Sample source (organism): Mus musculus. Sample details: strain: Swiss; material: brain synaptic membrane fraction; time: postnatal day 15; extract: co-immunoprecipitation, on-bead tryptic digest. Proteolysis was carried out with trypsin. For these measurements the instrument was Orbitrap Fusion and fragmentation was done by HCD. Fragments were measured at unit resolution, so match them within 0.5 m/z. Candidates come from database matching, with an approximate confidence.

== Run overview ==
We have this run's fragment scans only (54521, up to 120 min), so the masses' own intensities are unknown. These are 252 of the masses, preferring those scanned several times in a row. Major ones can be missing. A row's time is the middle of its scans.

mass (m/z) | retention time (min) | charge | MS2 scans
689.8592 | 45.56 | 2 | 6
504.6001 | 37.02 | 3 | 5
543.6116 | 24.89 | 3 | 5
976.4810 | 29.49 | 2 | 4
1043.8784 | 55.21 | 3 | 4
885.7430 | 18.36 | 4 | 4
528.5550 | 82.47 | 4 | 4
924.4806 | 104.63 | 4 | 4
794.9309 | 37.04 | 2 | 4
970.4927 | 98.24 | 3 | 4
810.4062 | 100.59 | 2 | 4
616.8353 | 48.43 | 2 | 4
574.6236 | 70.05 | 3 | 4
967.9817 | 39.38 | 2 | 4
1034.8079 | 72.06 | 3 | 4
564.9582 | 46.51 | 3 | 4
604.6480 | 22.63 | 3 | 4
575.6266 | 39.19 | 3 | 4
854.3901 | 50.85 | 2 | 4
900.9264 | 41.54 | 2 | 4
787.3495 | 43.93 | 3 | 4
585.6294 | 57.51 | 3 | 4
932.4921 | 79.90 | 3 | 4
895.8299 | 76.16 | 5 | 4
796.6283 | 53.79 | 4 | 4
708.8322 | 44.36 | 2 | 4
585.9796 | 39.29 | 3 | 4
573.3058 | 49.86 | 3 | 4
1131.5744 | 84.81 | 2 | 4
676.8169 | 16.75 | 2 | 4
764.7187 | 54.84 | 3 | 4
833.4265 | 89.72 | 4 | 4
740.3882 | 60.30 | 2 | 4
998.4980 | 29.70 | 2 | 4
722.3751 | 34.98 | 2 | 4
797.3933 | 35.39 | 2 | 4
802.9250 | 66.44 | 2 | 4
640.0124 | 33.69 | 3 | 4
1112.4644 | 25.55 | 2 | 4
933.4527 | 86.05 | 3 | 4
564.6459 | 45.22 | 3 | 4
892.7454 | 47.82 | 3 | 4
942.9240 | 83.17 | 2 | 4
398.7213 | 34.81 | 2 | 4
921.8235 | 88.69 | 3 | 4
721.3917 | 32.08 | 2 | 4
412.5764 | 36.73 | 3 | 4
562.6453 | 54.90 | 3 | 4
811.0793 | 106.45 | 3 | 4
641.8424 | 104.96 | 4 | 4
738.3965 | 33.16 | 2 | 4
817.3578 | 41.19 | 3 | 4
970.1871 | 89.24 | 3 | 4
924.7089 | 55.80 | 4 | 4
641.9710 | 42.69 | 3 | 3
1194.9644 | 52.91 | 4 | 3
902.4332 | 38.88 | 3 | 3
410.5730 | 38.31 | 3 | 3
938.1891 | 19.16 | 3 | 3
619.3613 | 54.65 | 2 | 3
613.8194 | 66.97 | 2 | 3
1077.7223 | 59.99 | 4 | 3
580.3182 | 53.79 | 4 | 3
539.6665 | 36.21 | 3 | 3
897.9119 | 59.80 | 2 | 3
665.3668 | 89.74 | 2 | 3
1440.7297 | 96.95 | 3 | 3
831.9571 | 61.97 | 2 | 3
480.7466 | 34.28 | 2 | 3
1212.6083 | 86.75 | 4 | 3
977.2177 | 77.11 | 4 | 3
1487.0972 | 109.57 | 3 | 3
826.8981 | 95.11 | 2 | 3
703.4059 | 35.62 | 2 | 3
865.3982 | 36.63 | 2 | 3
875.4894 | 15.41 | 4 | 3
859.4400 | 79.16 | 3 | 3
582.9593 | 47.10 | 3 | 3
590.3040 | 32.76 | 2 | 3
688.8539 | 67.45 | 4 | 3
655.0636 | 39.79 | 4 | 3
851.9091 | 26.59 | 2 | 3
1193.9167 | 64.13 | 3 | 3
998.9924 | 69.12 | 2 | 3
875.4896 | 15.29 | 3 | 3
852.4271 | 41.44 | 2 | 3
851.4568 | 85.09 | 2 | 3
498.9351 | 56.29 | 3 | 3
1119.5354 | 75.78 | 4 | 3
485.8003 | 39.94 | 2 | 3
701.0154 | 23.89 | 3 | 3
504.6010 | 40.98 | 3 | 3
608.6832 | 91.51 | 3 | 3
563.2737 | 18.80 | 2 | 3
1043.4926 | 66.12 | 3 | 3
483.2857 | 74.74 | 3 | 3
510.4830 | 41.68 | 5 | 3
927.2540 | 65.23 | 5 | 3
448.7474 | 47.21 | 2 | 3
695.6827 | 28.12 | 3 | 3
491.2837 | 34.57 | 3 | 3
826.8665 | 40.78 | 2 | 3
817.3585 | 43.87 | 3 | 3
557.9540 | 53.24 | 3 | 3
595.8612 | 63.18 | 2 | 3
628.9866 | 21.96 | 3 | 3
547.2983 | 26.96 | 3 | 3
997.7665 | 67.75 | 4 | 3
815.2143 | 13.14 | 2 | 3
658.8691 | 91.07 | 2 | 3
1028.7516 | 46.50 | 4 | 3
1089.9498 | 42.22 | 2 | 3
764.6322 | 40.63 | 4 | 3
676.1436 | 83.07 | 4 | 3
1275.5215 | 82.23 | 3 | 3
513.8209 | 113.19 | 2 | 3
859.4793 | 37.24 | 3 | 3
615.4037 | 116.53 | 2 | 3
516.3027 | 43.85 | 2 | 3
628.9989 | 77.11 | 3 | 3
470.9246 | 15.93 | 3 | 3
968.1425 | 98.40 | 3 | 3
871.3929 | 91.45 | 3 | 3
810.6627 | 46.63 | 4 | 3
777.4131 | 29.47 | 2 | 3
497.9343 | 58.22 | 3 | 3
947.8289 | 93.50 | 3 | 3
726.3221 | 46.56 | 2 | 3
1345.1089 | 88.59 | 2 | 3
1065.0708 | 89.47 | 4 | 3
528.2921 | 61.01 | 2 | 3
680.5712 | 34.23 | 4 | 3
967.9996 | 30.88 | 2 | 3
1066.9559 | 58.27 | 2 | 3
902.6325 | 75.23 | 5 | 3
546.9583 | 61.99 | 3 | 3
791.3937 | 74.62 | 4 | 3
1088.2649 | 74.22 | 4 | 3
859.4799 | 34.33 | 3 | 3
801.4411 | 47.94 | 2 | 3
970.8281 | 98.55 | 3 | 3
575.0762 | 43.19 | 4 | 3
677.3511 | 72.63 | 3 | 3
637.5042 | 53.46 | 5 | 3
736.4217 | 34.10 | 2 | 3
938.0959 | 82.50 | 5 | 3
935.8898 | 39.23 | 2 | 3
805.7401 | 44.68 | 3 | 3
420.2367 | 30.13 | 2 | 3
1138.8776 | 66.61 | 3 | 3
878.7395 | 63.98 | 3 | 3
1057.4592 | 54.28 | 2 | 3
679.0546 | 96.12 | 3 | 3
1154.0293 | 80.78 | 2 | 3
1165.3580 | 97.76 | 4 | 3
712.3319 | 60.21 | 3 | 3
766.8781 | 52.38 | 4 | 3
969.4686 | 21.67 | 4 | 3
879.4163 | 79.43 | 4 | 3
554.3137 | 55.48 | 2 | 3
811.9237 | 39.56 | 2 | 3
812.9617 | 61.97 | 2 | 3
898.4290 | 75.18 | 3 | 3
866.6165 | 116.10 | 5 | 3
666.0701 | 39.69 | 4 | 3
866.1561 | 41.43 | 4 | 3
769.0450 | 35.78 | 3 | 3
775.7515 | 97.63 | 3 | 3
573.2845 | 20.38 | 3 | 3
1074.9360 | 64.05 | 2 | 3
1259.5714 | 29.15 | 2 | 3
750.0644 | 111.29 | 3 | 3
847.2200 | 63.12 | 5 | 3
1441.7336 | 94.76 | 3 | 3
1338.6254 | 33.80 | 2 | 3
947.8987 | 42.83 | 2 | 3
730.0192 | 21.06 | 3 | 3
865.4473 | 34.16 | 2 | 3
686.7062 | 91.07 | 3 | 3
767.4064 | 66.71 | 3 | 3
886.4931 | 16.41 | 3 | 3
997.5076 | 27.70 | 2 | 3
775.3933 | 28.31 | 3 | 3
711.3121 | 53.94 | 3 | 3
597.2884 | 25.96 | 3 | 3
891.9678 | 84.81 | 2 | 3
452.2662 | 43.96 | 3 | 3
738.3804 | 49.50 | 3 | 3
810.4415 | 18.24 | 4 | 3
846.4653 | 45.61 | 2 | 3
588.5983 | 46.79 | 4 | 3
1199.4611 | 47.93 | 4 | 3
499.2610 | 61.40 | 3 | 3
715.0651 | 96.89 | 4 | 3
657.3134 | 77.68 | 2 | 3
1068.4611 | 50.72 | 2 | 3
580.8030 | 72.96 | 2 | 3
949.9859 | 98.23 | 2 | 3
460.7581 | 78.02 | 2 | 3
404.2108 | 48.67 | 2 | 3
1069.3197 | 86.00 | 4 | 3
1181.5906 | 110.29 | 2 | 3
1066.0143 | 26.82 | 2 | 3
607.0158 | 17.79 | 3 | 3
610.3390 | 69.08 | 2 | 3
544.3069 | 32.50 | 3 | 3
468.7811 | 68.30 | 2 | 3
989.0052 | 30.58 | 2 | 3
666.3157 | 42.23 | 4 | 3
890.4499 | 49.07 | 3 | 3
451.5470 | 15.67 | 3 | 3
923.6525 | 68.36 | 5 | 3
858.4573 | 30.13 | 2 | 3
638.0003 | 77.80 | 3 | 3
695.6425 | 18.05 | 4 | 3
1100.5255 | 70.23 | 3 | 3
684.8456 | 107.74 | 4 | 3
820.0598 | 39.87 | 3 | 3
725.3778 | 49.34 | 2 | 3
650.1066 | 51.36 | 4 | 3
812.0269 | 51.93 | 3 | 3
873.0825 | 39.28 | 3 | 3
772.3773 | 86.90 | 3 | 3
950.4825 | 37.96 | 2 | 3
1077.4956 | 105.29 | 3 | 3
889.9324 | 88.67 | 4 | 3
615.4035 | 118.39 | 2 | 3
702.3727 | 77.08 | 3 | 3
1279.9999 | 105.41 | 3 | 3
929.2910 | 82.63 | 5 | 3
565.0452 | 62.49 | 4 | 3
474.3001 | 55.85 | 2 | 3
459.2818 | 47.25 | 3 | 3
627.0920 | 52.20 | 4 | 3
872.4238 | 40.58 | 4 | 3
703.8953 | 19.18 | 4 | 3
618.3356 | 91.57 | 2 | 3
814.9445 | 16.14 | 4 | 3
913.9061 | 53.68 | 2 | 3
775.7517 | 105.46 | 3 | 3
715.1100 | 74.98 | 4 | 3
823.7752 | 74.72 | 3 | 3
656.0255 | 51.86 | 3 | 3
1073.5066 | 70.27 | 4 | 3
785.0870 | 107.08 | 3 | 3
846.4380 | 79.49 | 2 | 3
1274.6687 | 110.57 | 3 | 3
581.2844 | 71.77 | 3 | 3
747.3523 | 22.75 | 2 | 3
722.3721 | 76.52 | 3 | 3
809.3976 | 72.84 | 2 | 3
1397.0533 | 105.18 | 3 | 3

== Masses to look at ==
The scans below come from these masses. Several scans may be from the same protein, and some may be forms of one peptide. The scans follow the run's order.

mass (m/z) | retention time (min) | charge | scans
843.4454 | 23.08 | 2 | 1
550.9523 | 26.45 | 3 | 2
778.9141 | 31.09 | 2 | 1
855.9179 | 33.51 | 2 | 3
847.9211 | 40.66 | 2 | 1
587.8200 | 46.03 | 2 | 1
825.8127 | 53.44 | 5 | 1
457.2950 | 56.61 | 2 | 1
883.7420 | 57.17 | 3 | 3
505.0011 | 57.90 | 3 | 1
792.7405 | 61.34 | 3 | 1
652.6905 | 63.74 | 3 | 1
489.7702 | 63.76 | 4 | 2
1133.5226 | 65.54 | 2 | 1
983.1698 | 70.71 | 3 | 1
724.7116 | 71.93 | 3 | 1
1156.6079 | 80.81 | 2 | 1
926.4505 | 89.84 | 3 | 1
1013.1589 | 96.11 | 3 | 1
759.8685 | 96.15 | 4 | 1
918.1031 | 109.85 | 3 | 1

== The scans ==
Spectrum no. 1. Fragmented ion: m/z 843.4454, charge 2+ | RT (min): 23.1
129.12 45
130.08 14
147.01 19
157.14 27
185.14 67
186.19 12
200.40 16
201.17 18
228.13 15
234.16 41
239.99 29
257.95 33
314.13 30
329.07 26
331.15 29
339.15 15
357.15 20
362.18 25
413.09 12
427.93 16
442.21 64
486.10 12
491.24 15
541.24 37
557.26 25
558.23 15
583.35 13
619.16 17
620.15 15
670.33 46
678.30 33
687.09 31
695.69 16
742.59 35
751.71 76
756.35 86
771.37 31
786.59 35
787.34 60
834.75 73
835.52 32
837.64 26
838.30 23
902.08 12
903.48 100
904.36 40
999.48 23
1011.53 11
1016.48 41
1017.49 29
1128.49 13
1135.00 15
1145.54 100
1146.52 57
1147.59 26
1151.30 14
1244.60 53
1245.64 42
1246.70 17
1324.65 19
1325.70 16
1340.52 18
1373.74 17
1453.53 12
Assignments:
mz,ion
147.01,y1 +K
234.16,y2 +S
362.18,y3 +K
491.24,y4 +E
619.16,y5 +Q
756.35,y6 +H
903.48,y7 +F
1016.48,y8 +I
1145.54,y9 +E
1244.60,y10 +V
687.09,y11++ +Q
751.71,y12++ +E
787.34,y13++ +A
185.14,b2 +IA
314.13,b3 +E
442.21,b4 +Q
541.24,b5 +V
670.33,b6 +E
1324.65,b11
129.12,y1-H2O
999.48,y8-NH3
1128.49,y9-NH3
157.14,a2
834.75,prec-H2O++
904.36,y7 isotope
1017.49,y8 isotope
1146.52,y9 isotope
1245.64,y10 isotope
1325.70,b11 isotope
Putative peptide: IAEQVEIFHQEKSK
Assignment confidence: confident
Protein: Catenin alpha-2 (Ctnna2, Q61301)

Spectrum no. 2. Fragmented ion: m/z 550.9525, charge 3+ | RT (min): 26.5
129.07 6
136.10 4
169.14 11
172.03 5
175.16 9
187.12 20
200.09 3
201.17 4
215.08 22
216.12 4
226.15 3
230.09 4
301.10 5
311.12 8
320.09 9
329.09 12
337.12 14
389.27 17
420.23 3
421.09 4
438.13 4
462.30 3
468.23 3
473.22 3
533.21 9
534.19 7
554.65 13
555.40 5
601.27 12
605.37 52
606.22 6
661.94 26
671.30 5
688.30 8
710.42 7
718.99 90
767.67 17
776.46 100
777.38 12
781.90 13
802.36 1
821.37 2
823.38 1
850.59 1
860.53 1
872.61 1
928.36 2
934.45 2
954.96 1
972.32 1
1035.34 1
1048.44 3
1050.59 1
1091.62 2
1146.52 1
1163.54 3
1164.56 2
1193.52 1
Assignments:
mz,ion
175.16,y1 +R
389.27,y3 +TL
601.27,y5 +PD
554.65,y9++
605.37,y10++ +T
661.94,y11++ +L
718.99,y12++ +N
776.46,y13++ +D
215.08,b2 +VD
329.09,b3 +N
671.30,y6-NH3
311.12,b3-H2O
187.12,a2
767.67,y13-H2O++ or y13-NH3++
136.10,imm. Y
Putative peptide: VDNLTYRTSPDTLR
Assignment confidence: confident
Protein: Serine/arginine-rich splicing factor 2 (Srsf2, Q62093)

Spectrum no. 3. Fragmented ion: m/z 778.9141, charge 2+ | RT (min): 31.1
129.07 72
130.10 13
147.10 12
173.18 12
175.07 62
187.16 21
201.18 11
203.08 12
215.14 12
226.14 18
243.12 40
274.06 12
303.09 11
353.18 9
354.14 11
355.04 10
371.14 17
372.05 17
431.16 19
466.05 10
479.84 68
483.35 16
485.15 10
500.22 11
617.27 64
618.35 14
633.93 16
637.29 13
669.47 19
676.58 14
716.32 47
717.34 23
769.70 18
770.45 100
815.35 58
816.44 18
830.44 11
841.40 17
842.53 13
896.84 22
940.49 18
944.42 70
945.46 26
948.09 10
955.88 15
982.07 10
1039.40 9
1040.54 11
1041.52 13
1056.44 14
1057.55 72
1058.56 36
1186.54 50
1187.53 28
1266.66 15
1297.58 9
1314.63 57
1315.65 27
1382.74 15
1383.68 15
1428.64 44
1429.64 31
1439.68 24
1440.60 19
Assignments:
mz,ion
175.07,y1 +R
303.09,y2 +Q
431.16,y3 +Q
617.27,y4 +W
716.32,y5 +V
815.35,y6 +V
944.42,y7 +E
1057.55,y8 +L
1186.54,y9 +E
1314.63,y10 +Q
1428.64,y11 +N
243.12,b2 +KN
371.14,b3 +Q
500.22,b4 +E
841.40,b7 +LEV
940.49,b8 +V
1382.74,b11 +WQQ
1040.54,y8-NH3
1297.58,y10-NH3
226.14,b2-NH3
353.18,b3-H2O
354.14,b3-NH3
215.14,a2
769.70,prec-H2O++
618.35,y4 isotope
717.34,y5 isotope
816.44,y6 isotope
945.46,y7 isotope
1058.56,y8 isotope
1187.53,y9 isotope
1315.65,y10 isotope
1383.68,b11 isotope
1429.64,y11 isotope
Putative peptide: KNQELEVVWQQR
Assignment confidence: confident
Protein: a variant or close relative of Dynactin subunit 1 (Dctn1, O08788)

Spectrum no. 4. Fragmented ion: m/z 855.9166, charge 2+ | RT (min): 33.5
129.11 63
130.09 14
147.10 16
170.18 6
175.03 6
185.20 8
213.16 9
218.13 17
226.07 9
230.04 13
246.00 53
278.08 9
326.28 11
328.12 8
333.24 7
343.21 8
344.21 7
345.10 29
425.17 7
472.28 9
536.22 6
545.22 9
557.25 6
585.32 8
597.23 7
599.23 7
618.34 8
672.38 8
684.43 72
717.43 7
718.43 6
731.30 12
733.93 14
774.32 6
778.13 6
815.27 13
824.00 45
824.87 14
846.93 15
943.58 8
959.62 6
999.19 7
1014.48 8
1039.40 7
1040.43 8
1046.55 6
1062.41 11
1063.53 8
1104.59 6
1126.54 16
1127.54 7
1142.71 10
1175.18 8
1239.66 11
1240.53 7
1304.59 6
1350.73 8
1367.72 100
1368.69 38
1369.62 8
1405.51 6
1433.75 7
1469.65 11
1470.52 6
Assignments:
mz,ion
147.10,y1 +K
278.08,y2 +M
1039.40,y8
1126.54,y9 +S
1239.66,y10 +L
1469.65,y12 +TE
343.21,b3 +KLT
472.28,b4 +E
585.32,b5 +L
672.38,b6 +S
1062.41,b9 +M[Oxidation]QD
1433.75,b12 +EEL
717.43,b12++
129.11,y1-H2O
326.28,b3-NH3
557.25,a5
846.93,prec-H2O++
1063.53,b9 isotope
1127.54,y9 isotope
1240.53,y10 isotope
1470.52,y12 isotope
Putative peptide: KLTELSM[Oxidation]QDEELMK
Assignment confidence: leaning
Runners-up: KLTELSMQDEELM[Oxidation]K (doubtful)
Localization is not certain.
Protein: Mitochondrial import inner membrane translocase subunit Tim10 (Timm10, P62073)

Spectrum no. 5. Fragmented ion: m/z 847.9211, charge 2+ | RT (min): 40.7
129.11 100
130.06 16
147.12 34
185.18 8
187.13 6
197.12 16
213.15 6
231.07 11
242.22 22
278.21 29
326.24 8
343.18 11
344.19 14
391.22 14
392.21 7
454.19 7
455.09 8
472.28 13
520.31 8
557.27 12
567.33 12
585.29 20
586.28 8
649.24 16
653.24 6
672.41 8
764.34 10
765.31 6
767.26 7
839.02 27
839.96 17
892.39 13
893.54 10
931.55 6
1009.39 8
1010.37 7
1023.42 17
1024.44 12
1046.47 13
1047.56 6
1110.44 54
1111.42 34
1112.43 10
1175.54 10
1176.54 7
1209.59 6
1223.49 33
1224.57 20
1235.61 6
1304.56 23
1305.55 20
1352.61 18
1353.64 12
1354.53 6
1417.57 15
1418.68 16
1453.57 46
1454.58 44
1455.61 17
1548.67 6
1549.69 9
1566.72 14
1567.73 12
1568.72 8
Assignments:
mz,ion
147.12,y1 +K
278.21,y2 +M
391.22,y3 +L
520.31,y4 +E
649.24,y5 +E
764.34,y6 +D
892.39,y7 +Q
1023.42,y8 +M
1110.44,y9 +S
1223.49,y10 +L
1352.61,y11 +E
1453.57,y12 +T
1566.72,y13 +L
242.22,b2 +KL
343.18,b3 +T
472.28,b4 +E
585.29,b5 +L
672.41,b6 +S
931.55,b8 +MQ
1046.47,b9 +D
1175.54,b10 +E
1304.56,b11 +E
1417.57,b12 +L
129.11,y1-H2O
1549.69,y13-NH3
326.24,b3-NH3
454.19,b4-H2O
455.09,b4-NH3
567.33,b5-H2O
557.27,a5
839.02,prec-H2O++
586.28,b5 isotope
765.31,y6 isotope
1024.44,y8 isotope
1047.56,b9 isotope
1111.42,y9 isotope
1176.54,b10 isotope
1224.57,y10 isotope
1305.55,b11 isotope
1353.64,y11 isotope
1418.68,b12 isotope
1454.58,y12 isotope
1567.73,y13 isotope
Putative peptide: KLTELSMQDEELMK
Assignment confidence: confident
Protein: Mitochondrial import inner membrane translocase subunit Tim10 (Timm10, P62073)

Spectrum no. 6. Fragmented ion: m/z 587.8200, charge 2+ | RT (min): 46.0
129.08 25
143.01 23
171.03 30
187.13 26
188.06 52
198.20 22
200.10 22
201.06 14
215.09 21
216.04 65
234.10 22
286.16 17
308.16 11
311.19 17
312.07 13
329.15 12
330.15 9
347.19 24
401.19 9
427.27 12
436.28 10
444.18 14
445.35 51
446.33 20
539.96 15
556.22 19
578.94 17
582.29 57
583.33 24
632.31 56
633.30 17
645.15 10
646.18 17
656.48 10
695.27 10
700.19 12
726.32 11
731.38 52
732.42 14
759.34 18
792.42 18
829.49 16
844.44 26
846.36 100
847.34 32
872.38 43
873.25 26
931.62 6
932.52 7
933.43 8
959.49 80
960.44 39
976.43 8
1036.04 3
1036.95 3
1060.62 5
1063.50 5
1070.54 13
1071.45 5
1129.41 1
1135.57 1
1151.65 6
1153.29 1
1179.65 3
Assignments:
mz,ion
234.10,y2 +SK
347.19,y3 +L
632.31,y6 +GEV
731.38,y7 +V
846.36,y8 +D
959.49,y9 +L
1060.62,y10 +T
216.04,b2 +NT
329.15,b3 +L
444.18,b4 +D
129.08,y1-H2O
311.19,b3-H2O
427.27,b4-NH3
582.29,b6-H2O
188.06,a2
578.94,prec-H2O++
583.33,b6-H2O isotope
633.30,y6 isotope
732.42,y7 isotope
847.34,y8 isotope
960.44,y9 isotope
Putative peptide: NTLDVGEVLSK
Assignment confidence: confident
Protein: Arf-GAP with GTPase, ANK repeat and PH domain-containing protein 1 (Agap1, E9Q3K3)

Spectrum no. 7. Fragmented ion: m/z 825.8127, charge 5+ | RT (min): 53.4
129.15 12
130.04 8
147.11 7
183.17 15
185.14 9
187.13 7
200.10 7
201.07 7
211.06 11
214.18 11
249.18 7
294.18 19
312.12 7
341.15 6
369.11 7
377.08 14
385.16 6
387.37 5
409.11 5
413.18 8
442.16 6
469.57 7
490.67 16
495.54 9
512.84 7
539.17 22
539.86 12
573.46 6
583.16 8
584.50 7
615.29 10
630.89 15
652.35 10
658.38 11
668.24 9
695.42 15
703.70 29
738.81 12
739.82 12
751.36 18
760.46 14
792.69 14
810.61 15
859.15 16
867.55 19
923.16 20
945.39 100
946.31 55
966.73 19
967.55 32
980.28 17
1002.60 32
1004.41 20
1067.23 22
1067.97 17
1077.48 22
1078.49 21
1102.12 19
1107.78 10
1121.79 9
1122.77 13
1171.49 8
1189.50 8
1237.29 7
Assignments:
mz,ion
147.11,y1 +K
294.18,y2 +F
409.11,y3 +D
442.16,y7++
980.28,y8 +P
490.67,y8++
1077.48,y9 +P
1002.60,y17++
1067.23,y18++ +E
703.70,b12++
810.61,b14++ +LT
867.55,b15++ +N
129.15,y1-H2O
214.18,a2
539.17,y4-NH3 or y9++
Putative peptide: QLTAHLQDVNRELTNQQEASVERQQQPPPETFDFK at M+3
Assignment confidence: leaning
Runners-up: Q[Deamidated]LTAHLQDVNRELTNQQEASVERQQQPPPETFDFK at M+2 (doubtful); QLTAHLQDVN[Deamidated]RELTNQQEASVERQQQPPPETFDFK at M+2 (doubtful)
Deamidation and a 13C precursor both add about 1 Da.
Protein: Dynactin subunit 1 (Dctn1, O08788)

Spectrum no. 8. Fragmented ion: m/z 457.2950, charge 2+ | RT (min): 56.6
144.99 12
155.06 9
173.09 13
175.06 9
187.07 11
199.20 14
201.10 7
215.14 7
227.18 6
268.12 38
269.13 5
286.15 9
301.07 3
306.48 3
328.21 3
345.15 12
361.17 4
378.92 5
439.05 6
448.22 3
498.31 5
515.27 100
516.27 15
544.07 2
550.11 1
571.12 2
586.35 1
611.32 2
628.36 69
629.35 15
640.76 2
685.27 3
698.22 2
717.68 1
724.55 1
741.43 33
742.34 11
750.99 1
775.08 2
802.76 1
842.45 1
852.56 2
Assignments:
mz,ion
175.06,y1 +R
628.36,y6
741.43,y7 +I
173.09,b2 +AT
286.15,b3 +I
155.06,b2-H2O
268.12,b3-H2O
144.99,a2
448.22,prec-H2O++
629.35,y6 isotope
742.34,y7 isotope
Putative peptide: ATIGALVLR
Assignment confidence: confident
Protein: H-2 class II histocompatibility antigen, E-D alpha chain (H2-Ea, P01904) (or a close relative)

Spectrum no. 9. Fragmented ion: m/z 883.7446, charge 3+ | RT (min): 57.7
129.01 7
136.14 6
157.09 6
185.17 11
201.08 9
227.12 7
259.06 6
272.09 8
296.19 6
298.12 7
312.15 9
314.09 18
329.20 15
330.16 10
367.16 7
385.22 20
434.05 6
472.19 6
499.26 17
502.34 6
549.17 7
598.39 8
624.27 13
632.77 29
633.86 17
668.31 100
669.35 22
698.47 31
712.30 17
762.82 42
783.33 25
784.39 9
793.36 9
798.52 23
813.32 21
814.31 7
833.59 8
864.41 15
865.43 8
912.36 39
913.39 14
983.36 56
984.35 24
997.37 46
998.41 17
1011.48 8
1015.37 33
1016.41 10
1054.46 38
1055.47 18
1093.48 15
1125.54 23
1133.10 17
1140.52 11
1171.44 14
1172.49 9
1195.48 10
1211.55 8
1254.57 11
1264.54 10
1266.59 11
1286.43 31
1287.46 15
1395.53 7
Assignments:
mz,ion
272.09,y2 +PR
329.20,y3 +G
668.31,y6 +PEI
783.33,y7 +D
912.36,y8 +E
983.36,y9 +A
1054.46,y10 +A
1125.54,y11 +A
1254.57,y12 +E
1133.10,y21++
185.17,b2 +SP
314.09,b3 +E
385.22,b4 +A
1195.48,b11
598.39,b11++
1266.59,b12 +A
1395.53,b13 +E
698.47,b13++
762.82,b14++ +E
798.52,b15++ +A
312.15,y3-NH3
296.19,b3-H2O
367.16,b4-H2O
669.35,y6 isotope
784.39,y7 isotope
913.39,y8 isotope
984.35,y9 isotope
1055.47,y10 isotope
Putative peptide: SPEAPGRLEEEAEEAAAEDPEIGPR
Assignment confidence: confident
Protein: Arf-GAP with GTPase, ANK repeat and PH domain-containing protein 1 (Agap1, E9Q3K3)

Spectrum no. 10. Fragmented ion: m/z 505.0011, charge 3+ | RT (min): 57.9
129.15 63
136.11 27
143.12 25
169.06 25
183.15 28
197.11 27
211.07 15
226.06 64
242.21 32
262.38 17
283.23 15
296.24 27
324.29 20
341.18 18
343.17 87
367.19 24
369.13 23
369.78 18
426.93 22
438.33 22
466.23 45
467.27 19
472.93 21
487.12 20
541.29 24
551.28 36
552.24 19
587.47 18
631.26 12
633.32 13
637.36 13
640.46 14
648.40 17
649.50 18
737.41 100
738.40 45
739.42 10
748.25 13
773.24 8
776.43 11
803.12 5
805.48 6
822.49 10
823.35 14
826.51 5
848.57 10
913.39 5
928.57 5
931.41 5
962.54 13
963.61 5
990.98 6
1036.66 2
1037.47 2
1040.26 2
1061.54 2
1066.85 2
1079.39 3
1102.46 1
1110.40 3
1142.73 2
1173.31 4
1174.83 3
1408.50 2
Assignments:
mz,ion
343.17,y3 +PVK
541.29,y5 +VV
640.46,y6 +V
737.41,y7 +P
369.13,y7++
962.54,y9 +PQ
242.21,b2 +IK
341.18,b3 +V
438.33,b4 +P
551.28,b5 +I
648.40,b6 +P
776.43,b7 +Q
487.12,b9++ +PV
129.15,y1-H2O
631.26,b6-NH3
1142.73,a11
738.40,y7 isotope
963.61,y9 isotope
Putative peptide: IKVPIPQPVVVPVK
Assignment confidence: confident
Protein: MKIAA0044 protein (Ppp2r5c, Q6ZQK4)

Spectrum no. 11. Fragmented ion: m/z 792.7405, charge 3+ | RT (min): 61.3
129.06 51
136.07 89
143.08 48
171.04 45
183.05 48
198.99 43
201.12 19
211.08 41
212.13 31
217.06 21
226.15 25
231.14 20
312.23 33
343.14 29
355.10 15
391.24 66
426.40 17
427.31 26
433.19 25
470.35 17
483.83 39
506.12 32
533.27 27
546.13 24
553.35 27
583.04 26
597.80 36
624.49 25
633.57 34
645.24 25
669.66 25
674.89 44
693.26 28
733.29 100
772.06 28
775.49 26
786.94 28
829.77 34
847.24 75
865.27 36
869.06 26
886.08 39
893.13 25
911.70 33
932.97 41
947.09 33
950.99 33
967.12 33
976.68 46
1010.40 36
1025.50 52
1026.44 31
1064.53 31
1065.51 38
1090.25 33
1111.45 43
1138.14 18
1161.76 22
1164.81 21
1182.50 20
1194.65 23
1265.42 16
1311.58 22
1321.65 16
Assignments:
mz,ion
391.24,y3 +PFK
733.29,y6 +PNM
847.24,y7 +N
1010.40,y8 +Y
1111.45,y9 +T
1182.50,y10 +A
1311.58,y11 +E
1025.50,y18++
1138.14,y20++ +PQ
198.99,b2 +TP
427.31,b8++
483.83,b9++ +L
1065.51,b10 +V
533.27,b10++
1194.65,b11 +E
597.80,b11++
633.57,b12++ +A
129.06,y1-H2O
624.49,b12-H2O++
171.04,a2
786.94,prec-H2O+++
136.07,imm. Y
Putative peptide: TPQVGDRVLVEATYNPNMPFK
Assignment confidence: confident
Protein: Cell division cycle and apoptosis regulator protein 1 (Ccar1, Q8CH18)

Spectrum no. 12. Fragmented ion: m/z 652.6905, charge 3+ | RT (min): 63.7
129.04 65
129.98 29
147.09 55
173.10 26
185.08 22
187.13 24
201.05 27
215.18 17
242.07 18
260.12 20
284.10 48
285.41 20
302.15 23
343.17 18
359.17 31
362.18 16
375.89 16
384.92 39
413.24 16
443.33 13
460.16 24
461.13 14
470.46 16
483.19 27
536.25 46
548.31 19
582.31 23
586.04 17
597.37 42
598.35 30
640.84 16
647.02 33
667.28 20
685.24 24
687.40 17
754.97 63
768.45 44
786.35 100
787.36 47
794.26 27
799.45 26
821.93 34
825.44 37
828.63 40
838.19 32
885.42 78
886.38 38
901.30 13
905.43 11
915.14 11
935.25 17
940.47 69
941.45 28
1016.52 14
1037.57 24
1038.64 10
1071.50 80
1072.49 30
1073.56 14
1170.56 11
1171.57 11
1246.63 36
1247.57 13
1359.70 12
Assignments:
mz,ion
147.09,y1 +K
260.12,y2 +L
359.17,y3 +V
460.16,y4 +T
597.37,y5 +H
825.44,y7 +DI
413.24,y7++
940.47,y8 +D
1071.50,y9 +M
536.25,y9++
1170.56,y10 +V
586.04,y10++
215.18,b2 +TL
685.24,b6
786.35,b7 +T
885.42,b8 +V
443.33,b8++
1016.52,b9 +M
1246.63,b11 +DD
1359.70,b12 +I
799.45,b14++ +HT
905.43,b16++ +VL
129.04,y1-H2O
242.07,y2-H2O
667.28,b6-H2O
187.13,a2
343.17,a3 or b6++
647.02,prec-H2O+++
787.36,b7 isotope
886.38,b8 isotope
941.45,y8 isotope
1072.49,y9 isotope
1247.57,b11 isotope
Putative peptide: TLRNLSTVMDDIHTVLK
Assignment confidence: confident
Protein: Cell division cycle and apoptosis regulator protein 1 (Ccar1, Q8CH18)

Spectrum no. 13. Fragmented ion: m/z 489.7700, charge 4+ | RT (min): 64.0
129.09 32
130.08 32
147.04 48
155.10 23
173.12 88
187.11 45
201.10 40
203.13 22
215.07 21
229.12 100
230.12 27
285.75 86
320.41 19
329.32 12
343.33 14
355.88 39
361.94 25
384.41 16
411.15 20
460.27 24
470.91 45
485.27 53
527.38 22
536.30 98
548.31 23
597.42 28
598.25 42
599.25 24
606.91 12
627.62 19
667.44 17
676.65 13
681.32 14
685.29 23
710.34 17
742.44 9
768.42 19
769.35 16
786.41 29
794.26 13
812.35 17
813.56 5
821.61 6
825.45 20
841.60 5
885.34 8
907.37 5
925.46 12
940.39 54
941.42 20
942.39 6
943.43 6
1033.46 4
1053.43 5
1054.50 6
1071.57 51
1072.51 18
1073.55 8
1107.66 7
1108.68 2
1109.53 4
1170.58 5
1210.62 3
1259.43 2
The same neutral mass as scan 12, in a different charge state and at about the same time. Shared peaks include that scan's y1, y4, y5, y7, y8, y9, y9++ and y10.
Assignments:
mz,ion
147.04,y1 +K
460.27,y4 +TVL
597.42,y5 +H
710.34,y6 +I
355.88,y6++
825.45,y7 +D
940.39,y8 +D
470.91,y8++
1071.57,y9 +M
536.30,y9++
1170.58,y10 +V
215.07,b2 +TL
598.25,b5 +RNL
685.29,b6 +S
786.41,b7 +T
885.34,b8 +V
129.09,y1-H2O
1053.43,y9-H2O
1054.50,y9-NH3
667.44,b6-H2O
768.42,b7-H2O
187.11,a2
343.33,b6++ or a3
527.38,y9-H2O++ or b14-H2O+++
941.42,y8 isotope
1072.51,y9 isotope
Putative peptide: TLRNLSTVMDDIHTVLK
Assignment confidence: confident
Protein: Cell division cycle and apoptosis regulator protein 1 (Ccar1, Q8CH18)

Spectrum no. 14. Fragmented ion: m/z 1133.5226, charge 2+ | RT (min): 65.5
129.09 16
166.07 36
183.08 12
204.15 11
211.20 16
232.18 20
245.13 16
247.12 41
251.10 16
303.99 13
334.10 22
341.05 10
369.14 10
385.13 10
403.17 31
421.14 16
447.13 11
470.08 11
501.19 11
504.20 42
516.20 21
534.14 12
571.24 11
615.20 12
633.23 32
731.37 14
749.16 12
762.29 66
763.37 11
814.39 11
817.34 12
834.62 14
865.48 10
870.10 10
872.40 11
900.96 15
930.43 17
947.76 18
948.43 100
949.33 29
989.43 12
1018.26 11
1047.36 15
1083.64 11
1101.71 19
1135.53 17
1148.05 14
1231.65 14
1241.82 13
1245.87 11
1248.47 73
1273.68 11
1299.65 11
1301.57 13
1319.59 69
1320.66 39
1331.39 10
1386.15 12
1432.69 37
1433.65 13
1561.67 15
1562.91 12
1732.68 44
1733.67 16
Assignments:
mz,ion
232.18,y2 +GR
447.13,y4 +SQ
504.20,y5 +G
633.23,y6 +E
762.29,y7 +E
948.43,y8 +W
1047.36,y9 +V
1248.47,y11 +NS
1319.59,y12 +A
1432.69,y13 +L
1561.67,y14 +E
1732.68,y16 +GN
247.12,b2 +VM[Oxidation]
334.10,b3 +S
421.14,b4 +S
534.14,b5 +I
615.20,y6-H2O
403.17,b4-H2O
516.20,b5-H2O
817.34,b8-NH3
930.43,b9-NH3
1301.57,b13-NH3 or y12-H2O
763.37,y7 isotope
949.33,y8 isotope
1320.66,y12 isotope
1433.65,y13 isotope
1733.67,y16 isotope
Putative peptide: VM[Oxidation]SSIGNELANSVWEEGSQGR
Assignment confidence: confident
Protein: Arf-GAP with GTPase, ANK repeat and PH domain-containing protein 1 (Agap1, E9Q3K3)

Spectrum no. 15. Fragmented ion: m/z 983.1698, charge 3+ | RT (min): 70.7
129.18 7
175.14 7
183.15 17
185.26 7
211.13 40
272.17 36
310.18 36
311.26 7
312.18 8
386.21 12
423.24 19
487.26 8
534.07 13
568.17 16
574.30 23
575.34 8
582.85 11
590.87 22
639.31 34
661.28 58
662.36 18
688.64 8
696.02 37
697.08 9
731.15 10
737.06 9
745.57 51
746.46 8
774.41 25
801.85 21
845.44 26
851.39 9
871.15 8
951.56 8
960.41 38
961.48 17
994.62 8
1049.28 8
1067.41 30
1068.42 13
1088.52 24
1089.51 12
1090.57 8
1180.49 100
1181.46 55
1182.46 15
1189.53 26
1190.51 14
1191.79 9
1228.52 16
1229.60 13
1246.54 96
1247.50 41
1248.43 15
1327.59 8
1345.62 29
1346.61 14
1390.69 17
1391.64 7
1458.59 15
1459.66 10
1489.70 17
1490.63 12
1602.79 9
Assignments:
mz,ion
272.17,y2 +PR
386.21,y3 +N
487.26,y4 +T
574.30,y5 +S
661.28,y6 +S
774.41,y7 +I
845.44,y8 +A
423.24,y8++
960.41,y9 +D
1088.52,y10 +Q
1189.53,y11 +T
1246.54,y12 +G
1345.62,y13 +V
1458.59,y14 +L
1049.28,y20++
851.39,b7
1067.41,b9 +SE
534.07,b9++
1180.49,b10 +I
590.87,b10++
639.31,b11++ +P
1390.69,b12 +L
696.02,b12++
1489.70,b13 +V
745.57,b13++
1602.79,b14 +L
801.85,b14++
994.62,b18++
1228.52,y12-H2O
1327.59,y13-H2O
871.15,b16-H2O++
575.34,y5 isotope
662.36,y6 isotope
961.48,y9 isotope
1068.42,b9 isotope
1089.51,y10 isotope
1181.46,b10 isotope
1190.51,y11 isotope
1229.60,y12-H2O isotope
1247.50,y12 isotope
1346.61,y13 isotope
1391.64,b12 isotope
1459.66,y14 isotope
1490.63,b13 isotope
Putative peptide: MANYRNTSEIPLVLVGTQDAISSTNPR
Assignment confidence: confident
Protein: Arf-GAP with GTPase, ANK repeat and PH domain-containing protein 1 (Agap1, E9Q3K3)

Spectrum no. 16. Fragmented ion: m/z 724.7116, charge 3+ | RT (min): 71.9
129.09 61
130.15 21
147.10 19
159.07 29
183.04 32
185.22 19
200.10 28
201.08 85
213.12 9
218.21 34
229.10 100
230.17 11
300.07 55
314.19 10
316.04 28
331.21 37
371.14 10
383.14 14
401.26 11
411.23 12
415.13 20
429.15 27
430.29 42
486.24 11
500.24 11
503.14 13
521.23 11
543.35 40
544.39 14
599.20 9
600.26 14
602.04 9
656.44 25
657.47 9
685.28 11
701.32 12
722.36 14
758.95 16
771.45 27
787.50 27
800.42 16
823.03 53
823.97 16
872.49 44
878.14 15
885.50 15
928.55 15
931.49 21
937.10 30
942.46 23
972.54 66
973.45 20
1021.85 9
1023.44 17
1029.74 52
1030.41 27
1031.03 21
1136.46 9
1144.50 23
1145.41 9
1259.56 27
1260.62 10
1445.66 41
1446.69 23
Assignments:
mz,ion
147.10,y1 +K
218.21,y2 +A
331.21,y3 +L
430.29,y4 +V
543.35,y5 +I
656.44,y6 +I
771.45,y7 +D
885.50,y8 +N
942.46,y9 +G
1144.50,y11 +DS
1259.56,y12 +D
1445.66,y13 +W
787.50,y14++ +K
823.03,y15++ +A
872.49,y16++ +V
937.10,y17++ +E
972.54,y18++ +A
1030.41,y19++ +D
229.10,b2 +LD
300.07,b3 +A
429.15,b4 +E
599.20,b6 +VA
701.32,b13++
758.95,b14++ +D
129.09,y1-H2O
200.10,y2-H2O
314.19,y3-NH3
411.23,b4-H2O
201.08,a2
500.24,a5
159.07,imm. W
544.39,y5 isotope
657.47,y6 isotope
1145.41,y11 isotope
1260.62,y12 isotope
1446.69,y13 isotope
Putative peptide: LDAEVAKWDDSGNDIIVLAK
Assignment confidence: confident
Protein: Catenin alpha-2 (Ctnna2, Q61301)

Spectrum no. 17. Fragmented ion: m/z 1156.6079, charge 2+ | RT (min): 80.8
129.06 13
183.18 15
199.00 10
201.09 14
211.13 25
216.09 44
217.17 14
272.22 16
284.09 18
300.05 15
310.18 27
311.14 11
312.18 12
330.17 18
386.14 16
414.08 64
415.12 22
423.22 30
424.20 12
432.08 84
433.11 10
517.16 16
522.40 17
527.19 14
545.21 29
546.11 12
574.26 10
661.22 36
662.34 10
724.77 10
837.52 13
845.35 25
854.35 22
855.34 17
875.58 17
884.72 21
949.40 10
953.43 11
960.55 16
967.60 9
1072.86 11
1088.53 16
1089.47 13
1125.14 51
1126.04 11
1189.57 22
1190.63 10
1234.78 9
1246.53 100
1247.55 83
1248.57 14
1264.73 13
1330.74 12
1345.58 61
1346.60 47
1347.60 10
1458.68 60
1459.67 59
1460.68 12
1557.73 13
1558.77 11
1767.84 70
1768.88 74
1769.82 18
Compared with scan 15, the neutral mass is about 635.29 Da lighter. Shared peaks include scan 15's y6, y8, y9, y10, y11, y12, y13 and y14. Moved by the same mass: that scan's b7 to 216.09 (b2 here), b9 to 432.08 (b4 here), b10 to 545.21 (b5 here), b13 to 854.35 (b8 here), b14 to 967.60 (b9 here).
Assignments:
mz,ion
272.22,y2 +PR
386.14,y3 +N
574.26,y5 +ST
661.22,y6 +S
845.35,y8 +AI
960.55,y9 +D
1088.53,y10 +Q
1189.57,y11 +T
1246.53,y12 +G
1345.58,y13 +V
1458.68,y14 +L
1557.73,y15 +V
1767.84,y17 +PL
884.72,y17++
216.09,b2 +NT
432.08,b4 +SE
545.21,b5 +I
854.35,b8 +PLV
967.60,b9 +L
875.58,y17-H2O++
199.00,b2-NH3
414.08,b4-H2O
527.19,b5-H2O
949.40,b9-H2O
517.16,a5
433.11,b4 isotope
546.11,b5 isotope
662.34,y6 isotope
1089.47,y10 isotope
1190.63,y11 isotope
1247.55,y12 isotope
1346.60,y13 isotope
1459.67,y14 isotope
1558.77,y15 isotope
1768.88,y17 isotope
Putative peptide: NTSEIPLVLVGTQDAISSTNPR
Assignment confidence: confident
Protein: Arf-GAP with GTPase, ANK repeat and PH domain-containing protein 1 (Agap1, E9Q3K3)

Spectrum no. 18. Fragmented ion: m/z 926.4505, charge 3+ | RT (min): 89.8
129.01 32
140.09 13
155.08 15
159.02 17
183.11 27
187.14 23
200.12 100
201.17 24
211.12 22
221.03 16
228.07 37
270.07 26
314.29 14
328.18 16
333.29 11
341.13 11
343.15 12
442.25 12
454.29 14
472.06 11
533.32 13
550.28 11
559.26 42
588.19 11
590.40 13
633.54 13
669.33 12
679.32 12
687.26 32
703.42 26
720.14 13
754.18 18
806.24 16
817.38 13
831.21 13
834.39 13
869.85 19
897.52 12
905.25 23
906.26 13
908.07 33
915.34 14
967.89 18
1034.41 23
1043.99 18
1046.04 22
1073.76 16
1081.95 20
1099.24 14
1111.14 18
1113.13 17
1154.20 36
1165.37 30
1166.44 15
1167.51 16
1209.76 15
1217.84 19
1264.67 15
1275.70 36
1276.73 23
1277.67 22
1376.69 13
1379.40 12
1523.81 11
Assignments:
mz,ion
333.29,y3 +VKS
559.26,y5 +PE
1277.67,y11
1376.69,y12 +V
1523.81,y13 +F
908.07,y16++ +GFS
1154.20,y20++
1275.70,y22++ +DQ
228.07,b2 +NI
343.15,b3 +D
687.26,b6 +QSE
834.39,b7 +F
1167.51,b10 +EGF
211.12,b2-NH3
817.38,b7-NH3
200.12,a2
669.33,y6-H2O or b6-H2O
1046.04,b18++ or y18++
Putative peptide: NIDQSEFEGFSFVNSEFLKPEVKS
Assignment confidence: confident
Protein: Isoform Beta-II of Protein kinase C beta type (Prkcb, P68404-2)

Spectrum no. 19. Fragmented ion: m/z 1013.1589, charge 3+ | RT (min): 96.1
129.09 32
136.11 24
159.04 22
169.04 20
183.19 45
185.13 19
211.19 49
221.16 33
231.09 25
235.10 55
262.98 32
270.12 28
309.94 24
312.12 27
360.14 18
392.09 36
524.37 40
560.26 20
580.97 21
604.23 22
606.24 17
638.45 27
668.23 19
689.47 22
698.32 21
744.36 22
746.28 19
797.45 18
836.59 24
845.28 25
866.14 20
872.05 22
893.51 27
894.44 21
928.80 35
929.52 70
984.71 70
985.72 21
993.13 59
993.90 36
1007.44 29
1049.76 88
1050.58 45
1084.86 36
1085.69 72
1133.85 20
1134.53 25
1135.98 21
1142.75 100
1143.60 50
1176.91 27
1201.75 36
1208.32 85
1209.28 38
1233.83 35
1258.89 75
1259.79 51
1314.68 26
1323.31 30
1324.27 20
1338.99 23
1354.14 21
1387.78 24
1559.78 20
Assignments:
mz,ion
744.36,y6
1201.75,y10
1314.68,y11 +L
893.51,y15++
928.80,y16++ +A
993.13,y17++ +Q
1049.76,y18++ +L
1084.86,y19++ +A
1142.75,y20++ +D
1208.32,y21++ +M
1258.89,y22++ +T
1323.31,y23++ +E
1387.78,y24++ +E
262.98,b2 +DF
392.09,b3 +E
604.23,b5-H2O
235.10,a2
Putative peptide: DFEETMDALQADIDQLEAEKAELKQR at M+1
Assignment confidence: confident
Protein: Dynactin subunit 1 (Dctn1, O08788)

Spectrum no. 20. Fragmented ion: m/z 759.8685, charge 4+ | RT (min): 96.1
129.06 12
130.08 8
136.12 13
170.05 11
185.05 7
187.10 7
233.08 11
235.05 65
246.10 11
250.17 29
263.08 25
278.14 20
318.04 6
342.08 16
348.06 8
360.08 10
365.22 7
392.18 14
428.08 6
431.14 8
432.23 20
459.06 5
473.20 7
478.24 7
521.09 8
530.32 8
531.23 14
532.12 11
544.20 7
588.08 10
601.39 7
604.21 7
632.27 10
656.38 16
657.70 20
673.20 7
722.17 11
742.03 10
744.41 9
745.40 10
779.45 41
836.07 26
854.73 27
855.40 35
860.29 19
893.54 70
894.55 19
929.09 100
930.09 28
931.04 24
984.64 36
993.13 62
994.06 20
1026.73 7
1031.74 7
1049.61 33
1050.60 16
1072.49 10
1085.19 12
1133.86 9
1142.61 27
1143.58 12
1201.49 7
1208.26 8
Assignments:
mz,ion
431.14,y3 +KQR
544.20,y4 +L
673.20,y5 +E
744.41,y6 +A
1072.49,y9 +AEK
1201.49,y10 +E
601.39,y10++
722.17,y12++ +QL
779.45,y13++ +D
836.07,y14++ +I
893.54,y15++ +D
929.09,y16++ +A
993.13,y17++ +Q
1049.61,y18++ +L
1085.19,y19++ +A
1142.61,y20++ +D
1208.26,y21++ +M
263.08,b2 +DF
392.18,b3 +E
521.09,b4 +E
604.21,b5-H2O
235.05,a2
Putative peptide: DFEETMDALQADIDQLEAEKAELKQR
Assignment confidence: confident
Protein: Dynactin subunit 1 (Dctn1, O08788)

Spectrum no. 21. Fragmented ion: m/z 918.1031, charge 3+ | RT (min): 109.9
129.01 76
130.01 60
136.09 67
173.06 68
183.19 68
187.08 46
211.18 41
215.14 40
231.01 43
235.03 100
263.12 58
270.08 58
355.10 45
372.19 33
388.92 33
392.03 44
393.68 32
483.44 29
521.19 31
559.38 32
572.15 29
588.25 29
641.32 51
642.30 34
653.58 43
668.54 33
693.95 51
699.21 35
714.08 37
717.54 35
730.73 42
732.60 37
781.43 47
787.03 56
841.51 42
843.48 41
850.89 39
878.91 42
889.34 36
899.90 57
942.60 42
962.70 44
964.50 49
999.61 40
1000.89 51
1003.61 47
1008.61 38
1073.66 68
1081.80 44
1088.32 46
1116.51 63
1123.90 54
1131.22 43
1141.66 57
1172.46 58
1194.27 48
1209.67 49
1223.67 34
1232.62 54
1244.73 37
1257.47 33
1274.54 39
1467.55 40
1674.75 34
Relative to scan 20, the neutral mass is about 284.16 Da lighter. Shared peaks include that scan's b2, b3 and b4. Shifted by that mass, divided by the ion's charge: that scan's y14++ to 693.95 (y12++ here), y16++ to 787.03 (y14++ here), y17++ to 850.89 (y15++ here), y20++ to 1000.89 (y18++ here).
Assignments:
mz,ion
588.25,y5
717.54,y6 +E
693.95,y12++
787.03,y14++ +AD
850.89,y15++ +Q
1000.89,y18++ +DAL
1116.51,y20++ +TM
263.12,b2 +DF
392.03,b3 +E
521.19,b4 +E
129.01,y1-H2O
235.03,a2
Putative peptide: DFEETMDALQADIDQLEAEKAELK
Assignment confidence: confident
Protein: Dynactin subunit 1 (Dctn1, O08788)

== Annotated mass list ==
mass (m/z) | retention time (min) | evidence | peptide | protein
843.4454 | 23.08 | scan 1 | IAEQVEIFHQEKSK | Ctnna2
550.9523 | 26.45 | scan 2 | VDNLTYRTSPDTLR | Srsf2
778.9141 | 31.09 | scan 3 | KNQELEVVWQQR | a variant or close relative of Dctn1
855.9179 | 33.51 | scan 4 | KLTELSM[Oxidation]QDEELMK (site uncertain) | Timm10
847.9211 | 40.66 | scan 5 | KLTELSMQDEELMK | Timm10
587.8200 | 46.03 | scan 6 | NTLDVGEVLSK | Agap1
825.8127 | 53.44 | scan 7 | QLTAHLQDVNRELTNQQEASVERQQQPPPETFDFK at M+3 (uncertain) | Dctn1
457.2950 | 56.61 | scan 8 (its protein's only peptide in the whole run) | ATIGALVLR | H2-Ea (or a close relative) (rests on one peptide)
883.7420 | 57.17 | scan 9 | SPEAPGRLEEEAEEAAAEDPEIGPR | Agap1
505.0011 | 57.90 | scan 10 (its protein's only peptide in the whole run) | IKVPIPQPVVVPVK | Ppp2r5c (rests on one peptide)
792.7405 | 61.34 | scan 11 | TPQVGDRVLVEATYNPNMPFK | Ccar1
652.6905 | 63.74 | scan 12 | TLRNLSTVMDDIHTVLK | Ccar1
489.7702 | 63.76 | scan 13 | TLRNLSTVMDDIHTVLK | Ccar1
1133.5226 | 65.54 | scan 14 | VM[Oxidation]SSIGNELANSVWEEGSQGR | Agap1
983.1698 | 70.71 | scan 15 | MANYRNTSEIPLVLVGTQDAISSTNPR | Agap1
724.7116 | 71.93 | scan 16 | LDAEVAKWDDSGNDIIVLAK | Ctnna2
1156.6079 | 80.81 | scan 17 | NTSEIPLVLVGTQDAISSTNPR | Agap1
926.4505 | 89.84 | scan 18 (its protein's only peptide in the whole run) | NIDQSEFEGFSFVNSEFLKPEVKS | Prkcb (rests on one peptide)
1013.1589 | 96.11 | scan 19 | DFEETMDALQADIDQLEAEKAELKQR at M+1 | Dctn1
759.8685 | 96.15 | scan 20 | DFEETMDALQADIDQLEAEKAELKQR | Dctn1
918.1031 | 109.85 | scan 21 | DFEETMDALQADIDQLEAEKAELK | Dctn1

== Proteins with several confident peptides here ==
- Scans 1 and 16: 2 peptides of Catenin alpha-2 (Ctnna2, Q61301). These scans cover residues 683-716 of its 953 residues.
- Scans 3, 7, 19, 20 and 21: 4 peptides of Dynactin subunit 1 (Dctn1, O08788) or of its close relatives.
- Scans 6, 9, 14, 15 and 17: 5 peptides of Arf-GAP with GTPase, ANK repeat and PH domain-containing protein 1 (Agap1, E9Q3K3). These scans cover residues 57-81, 195-205, 414-440 and 875-895 of its 1056 residues.
- Scans 11, 12 and 13: 2 peptides of Cell division cycle and apoptosis regulator protein 1 (Ccar1, Q8CH18). These scans cover residues 176-196 and 1110-1126 of its 1146 residues.